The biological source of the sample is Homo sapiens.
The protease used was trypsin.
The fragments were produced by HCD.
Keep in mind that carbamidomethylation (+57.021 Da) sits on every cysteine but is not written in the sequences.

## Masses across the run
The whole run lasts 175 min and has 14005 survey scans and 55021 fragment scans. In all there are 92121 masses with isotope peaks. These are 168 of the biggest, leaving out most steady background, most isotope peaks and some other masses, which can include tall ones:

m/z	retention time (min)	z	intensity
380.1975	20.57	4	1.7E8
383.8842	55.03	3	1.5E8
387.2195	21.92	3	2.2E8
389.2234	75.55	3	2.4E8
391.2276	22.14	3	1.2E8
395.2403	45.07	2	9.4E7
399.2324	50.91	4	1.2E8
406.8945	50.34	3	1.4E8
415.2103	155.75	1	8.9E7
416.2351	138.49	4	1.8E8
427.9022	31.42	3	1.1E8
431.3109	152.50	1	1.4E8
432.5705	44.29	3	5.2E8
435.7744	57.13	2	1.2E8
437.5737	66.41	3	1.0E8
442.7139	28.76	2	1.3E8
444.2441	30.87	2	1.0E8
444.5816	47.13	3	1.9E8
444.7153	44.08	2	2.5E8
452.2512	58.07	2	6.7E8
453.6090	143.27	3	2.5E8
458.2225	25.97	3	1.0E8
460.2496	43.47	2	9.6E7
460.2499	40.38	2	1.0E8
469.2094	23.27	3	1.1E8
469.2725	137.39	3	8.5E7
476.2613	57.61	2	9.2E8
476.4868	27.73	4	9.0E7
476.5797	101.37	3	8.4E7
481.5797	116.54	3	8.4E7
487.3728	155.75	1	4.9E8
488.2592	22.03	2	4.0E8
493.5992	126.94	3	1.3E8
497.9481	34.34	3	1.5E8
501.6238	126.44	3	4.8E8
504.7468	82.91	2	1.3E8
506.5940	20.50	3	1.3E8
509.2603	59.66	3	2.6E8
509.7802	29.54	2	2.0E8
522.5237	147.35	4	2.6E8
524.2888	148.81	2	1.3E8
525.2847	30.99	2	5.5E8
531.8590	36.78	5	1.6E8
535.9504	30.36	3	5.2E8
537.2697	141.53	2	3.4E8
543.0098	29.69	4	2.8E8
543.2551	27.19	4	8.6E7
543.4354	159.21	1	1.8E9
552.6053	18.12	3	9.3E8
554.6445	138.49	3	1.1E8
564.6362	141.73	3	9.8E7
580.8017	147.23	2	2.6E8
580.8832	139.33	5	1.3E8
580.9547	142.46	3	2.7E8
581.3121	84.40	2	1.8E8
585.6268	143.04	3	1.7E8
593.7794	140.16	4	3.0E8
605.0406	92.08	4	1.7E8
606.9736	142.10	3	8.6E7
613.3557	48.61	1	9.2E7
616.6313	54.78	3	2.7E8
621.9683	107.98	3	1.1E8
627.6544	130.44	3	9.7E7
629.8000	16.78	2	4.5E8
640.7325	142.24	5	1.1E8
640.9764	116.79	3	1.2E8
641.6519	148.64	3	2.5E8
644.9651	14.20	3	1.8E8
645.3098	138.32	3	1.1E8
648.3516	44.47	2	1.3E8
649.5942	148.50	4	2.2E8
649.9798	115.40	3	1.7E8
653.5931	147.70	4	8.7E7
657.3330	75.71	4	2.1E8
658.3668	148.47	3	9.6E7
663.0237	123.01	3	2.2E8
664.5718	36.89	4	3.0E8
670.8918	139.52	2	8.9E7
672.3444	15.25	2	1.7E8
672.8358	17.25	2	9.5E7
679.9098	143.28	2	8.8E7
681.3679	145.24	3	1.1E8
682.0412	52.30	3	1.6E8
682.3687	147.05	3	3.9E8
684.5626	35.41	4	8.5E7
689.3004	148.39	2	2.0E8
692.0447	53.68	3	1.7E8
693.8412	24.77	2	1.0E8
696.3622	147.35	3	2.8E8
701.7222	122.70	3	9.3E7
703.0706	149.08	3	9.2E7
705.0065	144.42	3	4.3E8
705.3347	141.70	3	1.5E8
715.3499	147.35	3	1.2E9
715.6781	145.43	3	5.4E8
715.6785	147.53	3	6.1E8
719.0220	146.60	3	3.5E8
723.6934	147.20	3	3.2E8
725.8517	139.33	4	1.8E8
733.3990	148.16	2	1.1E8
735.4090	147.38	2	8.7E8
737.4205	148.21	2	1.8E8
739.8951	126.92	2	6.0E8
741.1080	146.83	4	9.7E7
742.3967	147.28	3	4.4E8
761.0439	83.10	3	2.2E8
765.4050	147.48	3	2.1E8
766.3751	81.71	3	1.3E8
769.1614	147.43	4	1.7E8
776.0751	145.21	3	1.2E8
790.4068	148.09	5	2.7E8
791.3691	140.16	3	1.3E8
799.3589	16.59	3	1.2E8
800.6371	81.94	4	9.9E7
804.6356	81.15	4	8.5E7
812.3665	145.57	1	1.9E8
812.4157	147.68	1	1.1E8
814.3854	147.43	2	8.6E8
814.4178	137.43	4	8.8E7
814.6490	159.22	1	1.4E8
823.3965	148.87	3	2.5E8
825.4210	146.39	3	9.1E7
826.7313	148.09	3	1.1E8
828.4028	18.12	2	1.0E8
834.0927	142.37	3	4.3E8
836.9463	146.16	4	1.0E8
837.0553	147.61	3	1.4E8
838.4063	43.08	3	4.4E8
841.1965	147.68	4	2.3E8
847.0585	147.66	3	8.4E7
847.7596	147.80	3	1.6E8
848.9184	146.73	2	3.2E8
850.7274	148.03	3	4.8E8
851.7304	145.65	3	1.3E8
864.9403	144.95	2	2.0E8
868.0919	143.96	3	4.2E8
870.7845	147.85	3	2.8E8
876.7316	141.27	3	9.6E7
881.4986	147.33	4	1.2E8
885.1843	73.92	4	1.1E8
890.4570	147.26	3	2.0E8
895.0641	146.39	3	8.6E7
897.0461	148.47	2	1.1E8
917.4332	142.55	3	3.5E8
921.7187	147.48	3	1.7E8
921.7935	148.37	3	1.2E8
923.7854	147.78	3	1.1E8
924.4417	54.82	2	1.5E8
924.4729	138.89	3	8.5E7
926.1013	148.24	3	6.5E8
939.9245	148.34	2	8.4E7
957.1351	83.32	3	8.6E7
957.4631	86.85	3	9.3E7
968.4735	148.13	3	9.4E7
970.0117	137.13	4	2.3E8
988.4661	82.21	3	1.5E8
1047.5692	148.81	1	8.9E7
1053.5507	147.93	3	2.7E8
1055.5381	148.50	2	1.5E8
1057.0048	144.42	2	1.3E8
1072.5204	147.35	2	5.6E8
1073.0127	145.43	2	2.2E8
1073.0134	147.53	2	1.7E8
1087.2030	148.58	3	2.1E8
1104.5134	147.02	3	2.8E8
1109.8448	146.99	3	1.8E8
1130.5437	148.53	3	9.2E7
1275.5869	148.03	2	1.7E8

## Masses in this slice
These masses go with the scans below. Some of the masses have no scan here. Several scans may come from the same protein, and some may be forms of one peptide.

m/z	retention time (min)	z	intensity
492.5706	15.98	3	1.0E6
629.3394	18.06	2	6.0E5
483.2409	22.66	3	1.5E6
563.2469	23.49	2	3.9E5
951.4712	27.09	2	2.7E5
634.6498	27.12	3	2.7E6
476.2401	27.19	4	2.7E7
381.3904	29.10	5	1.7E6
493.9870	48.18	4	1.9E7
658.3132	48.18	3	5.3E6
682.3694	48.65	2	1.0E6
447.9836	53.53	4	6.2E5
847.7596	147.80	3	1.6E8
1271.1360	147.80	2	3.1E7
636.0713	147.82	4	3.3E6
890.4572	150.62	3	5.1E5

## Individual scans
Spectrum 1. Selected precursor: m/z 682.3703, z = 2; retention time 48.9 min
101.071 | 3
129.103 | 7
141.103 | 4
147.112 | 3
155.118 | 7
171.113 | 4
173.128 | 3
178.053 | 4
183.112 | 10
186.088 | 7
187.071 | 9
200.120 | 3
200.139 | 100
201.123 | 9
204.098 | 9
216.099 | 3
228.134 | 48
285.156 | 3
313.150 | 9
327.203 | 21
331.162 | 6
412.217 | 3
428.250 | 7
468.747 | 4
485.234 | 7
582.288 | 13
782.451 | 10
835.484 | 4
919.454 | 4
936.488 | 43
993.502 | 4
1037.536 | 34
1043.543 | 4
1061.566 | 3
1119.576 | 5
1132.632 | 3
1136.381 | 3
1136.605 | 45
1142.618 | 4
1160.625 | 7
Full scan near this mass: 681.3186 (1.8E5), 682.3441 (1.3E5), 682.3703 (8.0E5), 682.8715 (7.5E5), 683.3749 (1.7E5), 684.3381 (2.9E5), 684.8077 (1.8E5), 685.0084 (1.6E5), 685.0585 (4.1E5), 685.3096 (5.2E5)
Interpreted peaks: [(204.098, "y2"), (485.234, "y5"), (582.288, "y6"), (936.488, "y9"), (468.747, "y9^2"), (1037.536, "y10"), (1136.605, "y11"), (228.134, "b2"), (327.203, "b3"), (428.250, "b4"), (782.451, "b7"), (186.088, "y2-H2O"), (187.071, "y2-NH3"), (919.454, "y9-NH3"), (1119.576, "y11-NH3"), (200.139, "a2"), (173.128, "VT-CO internal"), (183.112, "VT-H2O internal"), (201.123, "VT internal"), (216.099, "SQ internal"), (313.150, "PSQ internal"), (101.071, "imm. Q")]
Matches:
1. NIVTPRTPPPSQG [99%]

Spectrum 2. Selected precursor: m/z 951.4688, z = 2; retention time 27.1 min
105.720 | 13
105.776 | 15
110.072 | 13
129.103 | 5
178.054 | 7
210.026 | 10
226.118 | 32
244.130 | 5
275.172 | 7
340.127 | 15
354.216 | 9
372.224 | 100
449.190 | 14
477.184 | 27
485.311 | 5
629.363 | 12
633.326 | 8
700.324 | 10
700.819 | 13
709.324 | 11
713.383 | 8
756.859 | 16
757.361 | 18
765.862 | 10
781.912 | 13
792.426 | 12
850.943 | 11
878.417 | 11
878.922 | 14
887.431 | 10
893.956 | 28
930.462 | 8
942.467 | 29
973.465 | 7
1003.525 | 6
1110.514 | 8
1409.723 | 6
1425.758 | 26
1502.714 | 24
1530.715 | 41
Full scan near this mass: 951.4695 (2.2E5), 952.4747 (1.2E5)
Interpreted peaks: [(275.172, "y2"), (372.224, "y3"), (485.311, "y4"), (629.363, "y6"), (792.426, "y7"), (1425.758, "y13"), (713.383, "y13^2"), (781.912, "y14^2"), (893.956, "y16^2"), (340.127, "b3"), (477.184, "b4"), (973.465, "b9"), (1110.514, "b10"), (709.324, "b13^2"), (1530.715, "b14"), (765.862, "b14^2"), (878.417, "b16^2"), (129.103, "y1-H2O"), (354.216, "y3-H2O"), (700.324, "b13-H2O^2"), (756.859, "b14-H2O^2"), (757.361, "b14-NH3^2"), (449.190, "a4"), (942.467, "prec-H2O^2"), (226.118, "PQ internal"), (110.072, "imm. H"), (700.819, "b13-H2O^2 isotope"), (878.922, "b16^2 isotope")]
Matches:
1. DSHHPARTAHYGSLPQK [99%]

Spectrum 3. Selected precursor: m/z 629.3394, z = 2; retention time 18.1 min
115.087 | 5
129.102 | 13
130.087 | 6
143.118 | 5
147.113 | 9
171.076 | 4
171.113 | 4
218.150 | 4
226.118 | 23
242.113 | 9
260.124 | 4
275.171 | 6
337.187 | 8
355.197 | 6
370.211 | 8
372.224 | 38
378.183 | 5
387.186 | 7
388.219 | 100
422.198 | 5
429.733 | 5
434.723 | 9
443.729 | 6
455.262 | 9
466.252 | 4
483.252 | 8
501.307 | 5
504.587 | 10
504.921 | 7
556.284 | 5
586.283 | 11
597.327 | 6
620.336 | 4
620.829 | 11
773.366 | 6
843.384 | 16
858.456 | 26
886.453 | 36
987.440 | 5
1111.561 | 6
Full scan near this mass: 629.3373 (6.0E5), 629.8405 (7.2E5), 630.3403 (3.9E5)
Against scan 2, the neutral mass is about 644.26 Da lighter. The peaks in common include scan 2's y2 and y3. Moved by the same mass, divided by the ion's charge: that scan's b10 to 466.252 (b4 here), b13^2 to 387.186 (b7^2 here), b14 to 886.453 (b8 here), b14^2 to 443.729 (b8^2 here), b16^2 to 556.284 (b10^2 here).
Interpreted peaks: [(147.113, "y1"), (275.171, "y2"), (372.224, "y3"), (466.252, "b4"), (773.366, "b7"), (387.186, "b7^2"), (886.453, "b8"), (443.729, "b8^2"), (1111.561, "b10"), (556.284, "b10^2"), (129.102, "y1-H2O"), (130.087, "y1-NH3"), (355.197, "y3-NH3"), (378.183, "b7-H2O^2"), (434.723, "b8-H2O^2"), (483.252, "b9-H2O^2"), (858.456, "a8"), (620.336, "prec-H2O^2"), (620.829, "prec-NH3^2")]
Matches:
1. RTAHYGSLPQK [99%]

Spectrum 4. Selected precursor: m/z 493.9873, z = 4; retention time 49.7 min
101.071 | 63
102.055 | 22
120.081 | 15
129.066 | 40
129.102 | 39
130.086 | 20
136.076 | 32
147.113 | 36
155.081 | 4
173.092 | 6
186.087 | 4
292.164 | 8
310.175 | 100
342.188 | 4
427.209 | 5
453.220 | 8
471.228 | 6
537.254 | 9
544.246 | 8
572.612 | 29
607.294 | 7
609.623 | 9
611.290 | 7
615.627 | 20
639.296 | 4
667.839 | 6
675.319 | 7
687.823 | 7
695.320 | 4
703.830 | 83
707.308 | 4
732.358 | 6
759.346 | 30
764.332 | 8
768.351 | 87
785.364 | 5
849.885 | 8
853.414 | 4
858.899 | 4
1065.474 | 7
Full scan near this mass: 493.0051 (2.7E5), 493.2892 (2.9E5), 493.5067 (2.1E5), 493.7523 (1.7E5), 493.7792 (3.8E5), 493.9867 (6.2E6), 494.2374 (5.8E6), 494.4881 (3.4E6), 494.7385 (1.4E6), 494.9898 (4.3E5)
Interpreted peaks: [(147.113, "y1"), (310.175, "y2"), (853.414, "y8"), (427.209, "y8^2"), (537.254, "y10^2"), (639.296, "y12^2"), (687.823, "y13^2"), (572.612, "y16^3"), (615.627, "y17^3"), (129.066, "b2"), (129.102, "y1-H2O"), (130.086, "y1-NH3"), (292.164, "y2-H2O"), (101.071, "a2"), (155.081, "PG internal"), (186.087, "GQ internal"), (342.188, "GQR internal"), (471.228, "EGQR internal"), (102.055, "imm. E"), (120.081, "imm. F"), (136.076, "imm. Y")]
Matches:
1. GAEGQRPGFGYGGRASDYK [90%]

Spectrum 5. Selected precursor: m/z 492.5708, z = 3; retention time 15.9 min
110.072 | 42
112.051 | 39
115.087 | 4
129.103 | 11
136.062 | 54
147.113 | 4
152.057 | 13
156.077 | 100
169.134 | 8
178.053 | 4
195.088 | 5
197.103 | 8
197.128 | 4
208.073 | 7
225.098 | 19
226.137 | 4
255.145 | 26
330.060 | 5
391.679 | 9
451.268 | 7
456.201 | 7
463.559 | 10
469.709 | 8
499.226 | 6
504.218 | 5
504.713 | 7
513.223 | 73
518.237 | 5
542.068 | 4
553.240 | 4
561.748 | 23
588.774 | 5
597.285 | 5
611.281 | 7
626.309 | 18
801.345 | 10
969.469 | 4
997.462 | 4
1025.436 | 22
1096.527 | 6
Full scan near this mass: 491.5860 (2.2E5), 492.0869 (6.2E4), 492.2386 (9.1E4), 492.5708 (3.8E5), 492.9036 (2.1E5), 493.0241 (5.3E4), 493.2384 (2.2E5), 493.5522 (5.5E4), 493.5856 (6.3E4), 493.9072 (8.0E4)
Interpreted peaks: [(156.077, "y1"), (255.145, "y2"), (451.268, "y4"), (226.137, "y4^2"), (626.309, "y11^2"), (463.559, "y12^3"), (225.098, "b2"), (391.679, "b7^2"), (456.201, "b8^2"), (1025.436, "b9"), (513.223, "b9^2"), (561.748, "b10^2"), (611.281, "b11^2"), (504.218, "b9-H2O^2"), (504.713, "b9-NH3^2"), (553.240, "b10-NH3^2"), (197.103, "a2"), (169.134, "PV-CO internal"), (195.088, "HG internal"), (197.128, "PV internal"), (110.072, "imm. H")]
Matches:
1. SHGRTQDENPVVH [99%]

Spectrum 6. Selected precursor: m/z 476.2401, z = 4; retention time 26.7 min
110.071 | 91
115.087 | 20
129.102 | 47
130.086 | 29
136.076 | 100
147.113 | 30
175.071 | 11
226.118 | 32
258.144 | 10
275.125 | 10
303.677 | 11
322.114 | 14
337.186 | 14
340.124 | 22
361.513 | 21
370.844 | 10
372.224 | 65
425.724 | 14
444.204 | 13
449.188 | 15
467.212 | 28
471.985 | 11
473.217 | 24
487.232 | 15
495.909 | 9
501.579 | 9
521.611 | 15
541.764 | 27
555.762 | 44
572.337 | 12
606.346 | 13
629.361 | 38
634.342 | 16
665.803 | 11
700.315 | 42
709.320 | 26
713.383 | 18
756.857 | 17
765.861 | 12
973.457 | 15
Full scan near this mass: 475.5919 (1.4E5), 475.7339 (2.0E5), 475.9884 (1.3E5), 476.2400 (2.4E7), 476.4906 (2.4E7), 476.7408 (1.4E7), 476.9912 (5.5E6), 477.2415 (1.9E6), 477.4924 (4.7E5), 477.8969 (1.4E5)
The same neutral mass as scan 2, in a different charge state and at about the same time. The peaks in common include that scan's b3, b9, b13^2, b14^2, y3, y6 and y13^2.
Interpreted peaks: [(147.113, "y1"), (372.224, "y3"), (572.337, "y5"), (629.361, "y6"), (713.383, "y13^2"), (521.611, "y14^3"), (425.724, "y15^4"), (340.124, "b3"), (973.457, "b9"), (487.232, "b9^2"), (555.762, "b10^2"), (370.844, "b10^3"), (665.803, "b12^2"), (444.204, "b12^3"), (709.320, "b13^2"), (473.217, "b13^3"), (765.861, "b14^2"), (129.102, "y1-H2O"), (130.086, "y1-NH3"), (258.144, "y2-NH3"), (322.114, "b3-H2O"), (700.315, "b13-H2O^2"), (756.857, "b14-H2O^2"), (175.071, "a2"), (471.985, "prec-NH3^4"), (226.118, "PQ internal"), (275.125, "HH internal"), (634.342, "PARTAH internal"), (110.071, "imm. H"), (136.076, "imm. Y")]
Matches:
1. DSHHPARTAHYGSLPQK [99%]

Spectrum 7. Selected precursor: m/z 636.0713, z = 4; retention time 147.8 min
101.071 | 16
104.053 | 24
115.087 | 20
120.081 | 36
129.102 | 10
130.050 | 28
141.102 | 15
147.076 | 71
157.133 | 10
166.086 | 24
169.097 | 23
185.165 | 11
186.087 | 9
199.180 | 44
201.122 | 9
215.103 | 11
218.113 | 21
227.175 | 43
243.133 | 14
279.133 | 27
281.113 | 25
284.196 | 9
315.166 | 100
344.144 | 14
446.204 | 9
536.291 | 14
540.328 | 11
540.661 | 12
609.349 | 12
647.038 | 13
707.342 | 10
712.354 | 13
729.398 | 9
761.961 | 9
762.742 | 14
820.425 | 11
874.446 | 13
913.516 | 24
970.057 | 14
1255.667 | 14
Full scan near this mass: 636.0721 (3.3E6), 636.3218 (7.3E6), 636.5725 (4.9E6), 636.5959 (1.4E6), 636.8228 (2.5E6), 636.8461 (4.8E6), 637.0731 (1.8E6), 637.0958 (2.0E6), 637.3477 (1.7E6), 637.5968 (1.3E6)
Interpreted peaks: [(147.076, "y1"), (218.113, "y2"), (315.166, "y3"), (446.204, "y4"), (227.175, "b2"), (1255.667, "b10"), (820.425, "b14^2"), (130.050, "y1-NH3"), (199.180, "a2"), (141.102, "PA-CO internal"), (169.097, "PA internal"), (186.087, "QG internal"), (243.133, "IE internal"), (344.144, "IDD internal"), (101.071, "imm. Q"), (104.053, "imm. M")]
Matches:
1. LLIEMEQRLEQGQAIDDLMPAQ [90%]

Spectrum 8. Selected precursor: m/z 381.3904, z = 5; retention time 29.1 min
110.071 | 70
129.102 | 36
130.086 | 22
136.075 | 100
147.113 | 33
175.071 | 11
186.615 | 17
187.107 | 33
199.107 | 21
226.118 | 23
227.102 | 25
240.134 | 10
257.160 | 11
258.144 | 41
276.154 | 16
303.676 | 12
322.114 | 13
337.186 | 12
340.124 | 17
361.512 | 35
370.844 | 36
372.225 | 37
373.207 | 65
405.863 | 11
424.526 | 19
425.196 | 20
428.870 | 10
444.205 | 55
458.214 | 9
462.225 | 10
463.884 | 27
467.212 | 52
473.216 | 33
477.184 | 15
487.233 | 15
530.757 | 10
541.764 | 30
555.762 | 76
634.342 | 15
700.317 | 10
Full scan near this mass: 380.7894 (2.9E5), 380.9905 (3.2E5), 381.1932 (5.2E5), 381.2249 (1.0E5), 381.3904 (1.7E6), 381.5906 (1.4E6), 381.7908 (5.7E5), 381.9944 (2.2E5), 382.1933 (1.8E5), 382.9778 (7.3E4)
Relative to scan 6, this peptide measures about 0.98 Da heavier. Shared peaks include scan 6's b3, b9^2, b10^2, b10^3, b12^3, b13^3 and y1. Shifted by that mass: that scan's y3 to 373.207.
Interpreted peaks: [(147.113, "y1"), (276.154, "y2"), (373.207, "y3"), (187.107, "y3^2"), (340.124, "b3"), (477.184, "b4"), (487.233, "b9^2"), (555.762, "b10^2"), (370.844, "b10^3"), (425.196, "b11^3"), (444.205, "b12^3"), (473.216, "b13^3"), (129.102, "y1-H2O"), (130.086, "y1-NH3"), (258.144, "y2-H2O"), (322.114, "b3-H2O"), (700.317, "b13-H2O^2"), (175.071, "a2"), (199.107, "PQ(deam)-CO internal"), (227.102, "PQ(deam) internal"), (634.342, "PARTAH internal"), (110.071, "imm. H"), (136.075, "imm. Y")]
Matches:
1. DSHHPARTAHYGSLPQ(deam)K [70%]
2. DSHHPARTAHYGSLPQK at M+1 [25%]

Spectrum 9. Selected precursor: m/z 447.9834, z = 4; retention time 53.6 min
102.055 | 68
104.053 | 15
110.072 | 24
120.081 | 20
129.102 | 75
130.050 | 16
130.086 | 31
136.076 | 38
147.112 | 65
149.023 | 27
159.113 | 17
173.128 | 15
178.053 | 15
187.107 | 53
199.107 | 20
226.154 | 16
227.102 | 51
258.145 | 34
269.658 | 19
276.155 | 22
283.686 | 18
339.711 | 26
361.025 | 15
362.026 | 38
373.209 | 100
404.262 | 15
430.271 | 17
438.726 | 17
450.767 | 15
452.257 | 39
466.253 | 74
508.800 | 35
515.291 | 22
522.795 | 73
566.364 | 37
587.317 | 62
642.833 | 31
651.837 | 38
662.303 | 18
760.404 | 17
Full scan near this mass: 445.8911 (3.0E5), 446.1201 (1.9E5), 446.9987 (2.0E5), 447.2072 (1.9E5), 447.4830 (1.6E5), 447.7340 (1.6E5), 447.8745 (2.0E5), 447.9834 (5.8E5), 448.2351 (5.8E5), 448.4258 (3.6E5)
Interpreted peaks: [(147.112, "y1"), (276.155, "y2"), (373.209, "y3"), (187.107, "y3^2"), (466.253, "b8^2"), (522.795, "b9^2"), (587.317, "b10^2"), (651.837, "b11^2"), (129.102, "y1-H2O"), (130.086, "y1-NH3"), (258.145, "y2-H2O"), (642.833, "b11-H2O^2"), (199.107, "PE-CO internal"), (226.154, "PK internal"), (227.102, "PE internal"), (102.055, "imm. E"), (136.076, "imm. Y")]
Matches:
1. SGPKERIYLEENPEK [99%]

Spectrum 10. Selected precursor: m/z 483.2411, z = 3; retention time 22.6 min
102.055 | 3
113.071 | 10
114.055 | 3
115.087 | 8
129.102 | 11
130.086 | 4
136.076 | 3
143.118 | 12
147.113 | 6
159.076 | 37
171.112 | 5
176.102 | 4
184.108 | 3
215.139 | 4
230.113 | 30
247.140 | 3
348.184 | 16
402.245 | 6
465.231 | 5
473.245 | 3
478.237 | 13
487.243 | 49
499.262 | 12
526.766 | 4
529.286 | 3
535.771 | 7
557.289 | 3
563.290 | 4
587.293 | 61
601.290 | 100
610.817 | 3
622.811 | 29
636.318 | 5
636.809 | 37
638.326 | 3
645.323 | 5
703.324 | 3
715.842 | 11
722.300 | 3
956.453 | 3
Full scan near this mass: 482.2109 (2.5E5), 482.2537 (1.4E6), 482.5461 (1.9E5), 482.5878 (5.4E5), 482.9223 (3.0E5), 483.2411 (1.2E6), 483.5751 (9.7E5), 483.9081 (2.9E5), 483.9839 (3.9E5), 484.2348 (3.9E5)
Interpreted peaks: [(176.102, "y1"), (247.140, "y2"), (171.112, "b2"), (499.262, "b5"), (487.243, "b10^2"), (535.771, "b11^2"), (601.290, "b12^2"), (636.809, "b13^2"), (159.076, "y1-NH3"), (230.113, "y2-NH3"), (184.108, "b4-NH3^2"), (956.453, "b10-NH3"), (478.237, "b10-H2O^2"), (526.766, "b11-H2O^2"), (143.118, "a2")]
Matches:
1. LGGRDSRSGSPMAR(cit) [40%]

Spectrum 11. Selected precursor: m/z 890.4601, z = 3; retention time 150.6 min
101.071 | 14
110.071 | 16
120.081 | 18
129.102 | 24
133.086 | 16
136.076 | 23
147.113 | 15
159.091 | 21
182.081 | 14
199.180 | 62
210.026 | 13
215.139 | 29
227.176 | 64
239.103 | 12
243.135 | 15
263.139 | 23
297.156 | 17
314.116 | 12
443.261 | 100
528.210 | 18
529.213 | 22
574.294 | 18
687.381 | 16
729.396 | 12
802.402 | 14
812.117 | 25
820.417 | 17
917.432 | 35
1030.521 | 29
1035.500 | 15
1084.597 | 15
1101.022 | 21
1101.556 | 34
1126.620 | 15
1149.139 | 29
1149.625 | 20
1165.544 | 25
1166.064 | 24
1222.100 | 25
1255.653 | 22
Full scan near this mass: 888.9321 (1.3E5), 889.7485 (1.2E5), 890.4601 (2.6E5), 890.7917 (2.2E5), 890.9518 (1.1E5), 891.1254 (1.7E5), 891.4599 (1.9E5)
Compared with scan 7, this peptide measures about 128.10 Da heavier. The peaks in common include scan 7's b2, b10 and b14^2. Shifted by that mass: that scan's y3 to 443.261 (y4 here), y4 to 574.294 (y5 here).
Interpreted peaks: [(147.113, "y1"), (443.261, "y4"), (574.294, "y5"), (687.381, "y6"), (802.402, "y7"), (917.432, "y8"), (1030.521, "y9"), (1101.556, "y10"), (1035.500, "y18^2"), (1101.022, "y19^2"), (1165.544, "y20^2"), (1222.100, "y21^2"), (227.176, "b2"), (729.396, "b6"), (1126.620, "b9"), (1255.653, "b10"), (820.417, "b14^2"), (129.102, "y1-H2O"), (199.180, "a2"), (297.156, "PAQ internal"), (101.071, "imm. Q")]
Matches:
1. LLIEMEQRLEQGQAIDDLMPAQK [99%]

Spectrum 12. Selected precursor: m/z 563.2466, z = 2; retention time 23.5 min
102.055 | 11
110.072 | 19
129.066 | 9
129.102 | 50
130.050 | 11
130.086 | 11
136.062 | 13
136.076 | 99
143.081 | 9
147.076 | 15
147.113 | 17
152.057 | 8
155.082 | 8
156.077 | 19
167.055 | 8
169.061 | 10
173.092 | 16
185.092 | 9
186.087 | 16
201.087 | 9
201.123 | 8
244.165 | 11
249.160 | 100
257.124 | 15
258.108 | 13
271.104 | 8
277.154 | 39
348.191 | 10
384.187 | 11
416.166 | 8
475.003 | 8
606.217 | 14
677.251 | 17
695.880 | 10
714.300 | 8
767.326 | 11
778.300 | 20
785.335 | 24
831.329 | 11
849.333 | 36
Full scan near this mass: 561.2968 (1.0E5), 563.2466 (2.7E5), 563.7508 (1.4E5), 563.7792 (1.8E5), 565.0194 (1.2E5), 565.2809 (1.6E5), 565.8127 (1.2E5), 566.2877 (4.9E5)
Interpreted peaks: [(156.077, "y1"), (271.104, "y2"), (606.217, "y5"), (677.251, "y6"), (778.300, "y7"), (849.333, "y8"), (277.154, "b2"), (348.191, "b3"), (714.300, "y7-CH4SO"), (785.335, "y8-CH4SO"), (831.329, "y8-H2O"), (416.166, "y8-H2O^2"), (249.160, "a2"), (155.082, "AT-H2O internal"), (173.092, "AT internal"), (110.072, "imm. H"), (136.076, "imm. Y")]
Matches:
1. YLATASTM(ox)DH [99%]

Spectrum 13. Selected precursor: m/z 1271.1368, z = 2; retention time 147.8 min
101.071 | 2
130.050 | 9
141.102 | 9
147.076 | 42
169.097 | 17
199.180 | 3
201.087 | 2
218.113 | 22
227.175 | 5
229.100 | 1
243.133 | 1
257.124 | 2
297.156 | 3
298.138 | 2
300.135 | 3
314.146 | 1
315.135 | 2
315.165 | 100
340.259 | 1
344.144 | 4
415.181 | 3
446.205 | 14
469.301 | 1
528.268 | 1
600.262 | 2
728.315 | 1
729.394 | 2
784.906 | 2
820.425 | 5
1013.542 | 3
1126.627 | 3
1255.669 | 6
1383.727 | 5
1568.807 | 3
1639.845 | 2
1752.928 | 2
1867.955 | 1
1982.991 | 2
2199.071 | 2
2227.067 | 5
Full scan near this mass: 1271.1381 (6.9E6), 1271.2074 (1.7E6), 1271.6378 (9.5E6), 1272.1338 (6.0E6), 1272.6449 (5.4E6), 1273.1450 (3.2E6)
The same neutral mass as scan 7, at another charge and at about the same time. Recurring here: scan 7's b2, b10, b14^2, y1, y2, y3 and y4.
Interpreted peaks: [(147.076, "y1"), (218.113, "y2"), (315.165, "y3"), (446.205, "y4"), (227.175, "b2"), (340.259, "b3"), (469.301, "b4"), (1013.542, "b8"), (1126.627, "b9"), (1255.669, "b10"), (1383.727, "b11"), (1568.807, "b13"), (784.906, "b13^2"), (1639.845, "b14"), (820.425, "b14^2"), (1752.928, "b15"), (1867.955, "b16"), (1982.991, "b17"), (130.050, "y1-NH3"), (201.087, "y2-NH3"), (297.156, "y3-H2O"), (298.138, "y3-NH3"), (199.180, "a2"), (141.102, "PA-CO internal"), (169.097, "PA internal"), (229.100, "MP internal"), (243.133, "IE internal"), (257.124, "GQA internal"), (300.135, "MPA internal"), (314.146, "QGQ internal"), (344.144, "IDD internal"), (415.181, "AIDD internal"), (101.071, "imm. Q")]
Matches:
1. LLIEMEQRLEQGQAIDDLMPAQ [99%]

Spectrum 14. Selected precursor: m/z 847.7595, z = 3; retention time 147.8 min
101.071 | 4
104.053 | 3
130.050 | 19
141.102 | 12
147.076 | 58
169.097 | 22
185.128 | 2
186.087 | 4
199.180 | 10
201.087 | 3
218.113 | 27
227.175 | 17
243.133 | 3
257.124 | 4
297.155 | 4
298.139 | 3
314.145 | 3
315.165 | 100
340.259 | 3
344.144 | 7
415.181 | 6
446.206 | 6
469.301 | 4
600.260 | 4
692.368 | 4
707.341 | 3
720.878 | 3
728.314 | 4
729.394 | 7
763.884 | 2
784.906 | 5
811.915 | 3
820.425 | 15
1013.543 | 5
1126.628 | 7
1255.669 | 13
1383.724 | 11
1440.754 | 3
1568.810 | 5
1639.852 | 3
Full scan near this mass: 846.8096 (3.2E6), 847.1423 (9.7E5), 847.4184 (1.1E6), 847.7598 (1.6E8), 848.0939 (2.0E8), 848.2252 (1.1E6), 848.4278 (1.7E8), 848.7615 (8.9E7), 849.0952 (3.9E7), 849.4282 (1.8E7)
Same neutral mass as scan 7, at another charge and at about the same time. The peaks in common include that scan's b2, b10, b14^2, y1, y2, y3 and y4.
Interpreted peaks: [(147.076, "y1"), (218.113, "y2"), (315.165, "y3"), (446.206, "y4"), (227.175, "b2"), (340.259, "b3"), (469.301, "b4"), (1013.543, "b8"), (1126.628, "b9"), (1255.669, "b10"), (1383.724, "b11"), (692.368, "b11^2"), (1440.754, "b12"), (720.878, "b12^2"), (1568.810, "b13"), (784.906, "b13^2"), (1639.852, "b14"), (820.425, "b14^2"), (130.050, "y1-NH3"), (201.087, "y2-NH3"), (297.155, "y3-H2O"), (298.139, "y3-NH3"), (811.915, "b14-NH3^2"), (199.180, "a2"), (141.102, "PA-CO internal"), (169.097, "PA internal"), (185.128, "AI internal"), (186.087, "QG internal"), (243.133, "IE internal"), (257.124, "GQA internal"), (314.145, "QGQ internal"), (344.144, "IDD internal"), (415.181, "AIDD internal"), (101.071, "imm. Q"), (104.053, "imm. M")]
Matches:
1. LLIEMEQRLEQGQAIDDLMPAQ [99%]

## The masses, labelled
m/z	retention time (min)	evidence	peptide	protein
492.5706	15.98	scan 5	SHGRTQDENPVVH	MBP
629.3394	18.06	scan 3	RTAHYGSLPQK	MBP
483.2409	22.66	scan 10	LGGRDSRSGSPMAR(cit) (only a guess)	MBP, if the peptide is right
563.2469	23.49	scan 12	YLATASTM(ox)DH	MBP
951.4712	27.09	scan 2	DSHHPARTAHYGSLPQK	MBP
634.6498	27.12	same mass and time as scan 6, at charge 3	DSHHPARTAHYGSLPQK	MBP
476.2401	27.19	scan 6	DSHHPARTAHYGSLPQK	MBP
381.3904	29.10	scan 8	DSHHPARTAHYGSLPQ(deam)K (uncertain)	MBP
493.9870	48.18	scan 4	GAEGQRPGFGYGGRASDYK	MBP
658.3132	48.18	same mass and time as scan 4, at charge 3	GAEGQRPGFGYGGRASDYK	MBP
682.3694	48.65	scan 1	NIVTPRTPPPSQG	MBP
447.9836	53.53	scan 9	SGPKERIYLEENPEK	ARHGEF12
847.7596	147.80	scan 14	LLIEMEQRLEQGQAIDDLMPAQ	CKB
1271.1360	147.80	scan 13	LLIEMEQRLEQGQAIDDLMPAQ	CKB
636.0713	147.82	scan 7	LLIEMEQRLEQGQAIDDLMPAQ	CKB
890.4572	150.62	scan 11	LLIEMEQRLEQGQAIDDLMPAQK	CKB

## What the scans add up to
- Scans 1, 2, 3, 4, 5, 6, 8 and 12: 6 peptides of Myelin basic protein (MBP, P02686). These scans cover residues 148-157, 193-222, 226-238 and 251-269 of its 304 residues. Scan 10 may belong here too.
- Scans 7, 11, 13 and 14: 2 peptides of Creatine kinase B-type (CKB, P12277). These scans cover residues 359-381 of its 381 residues.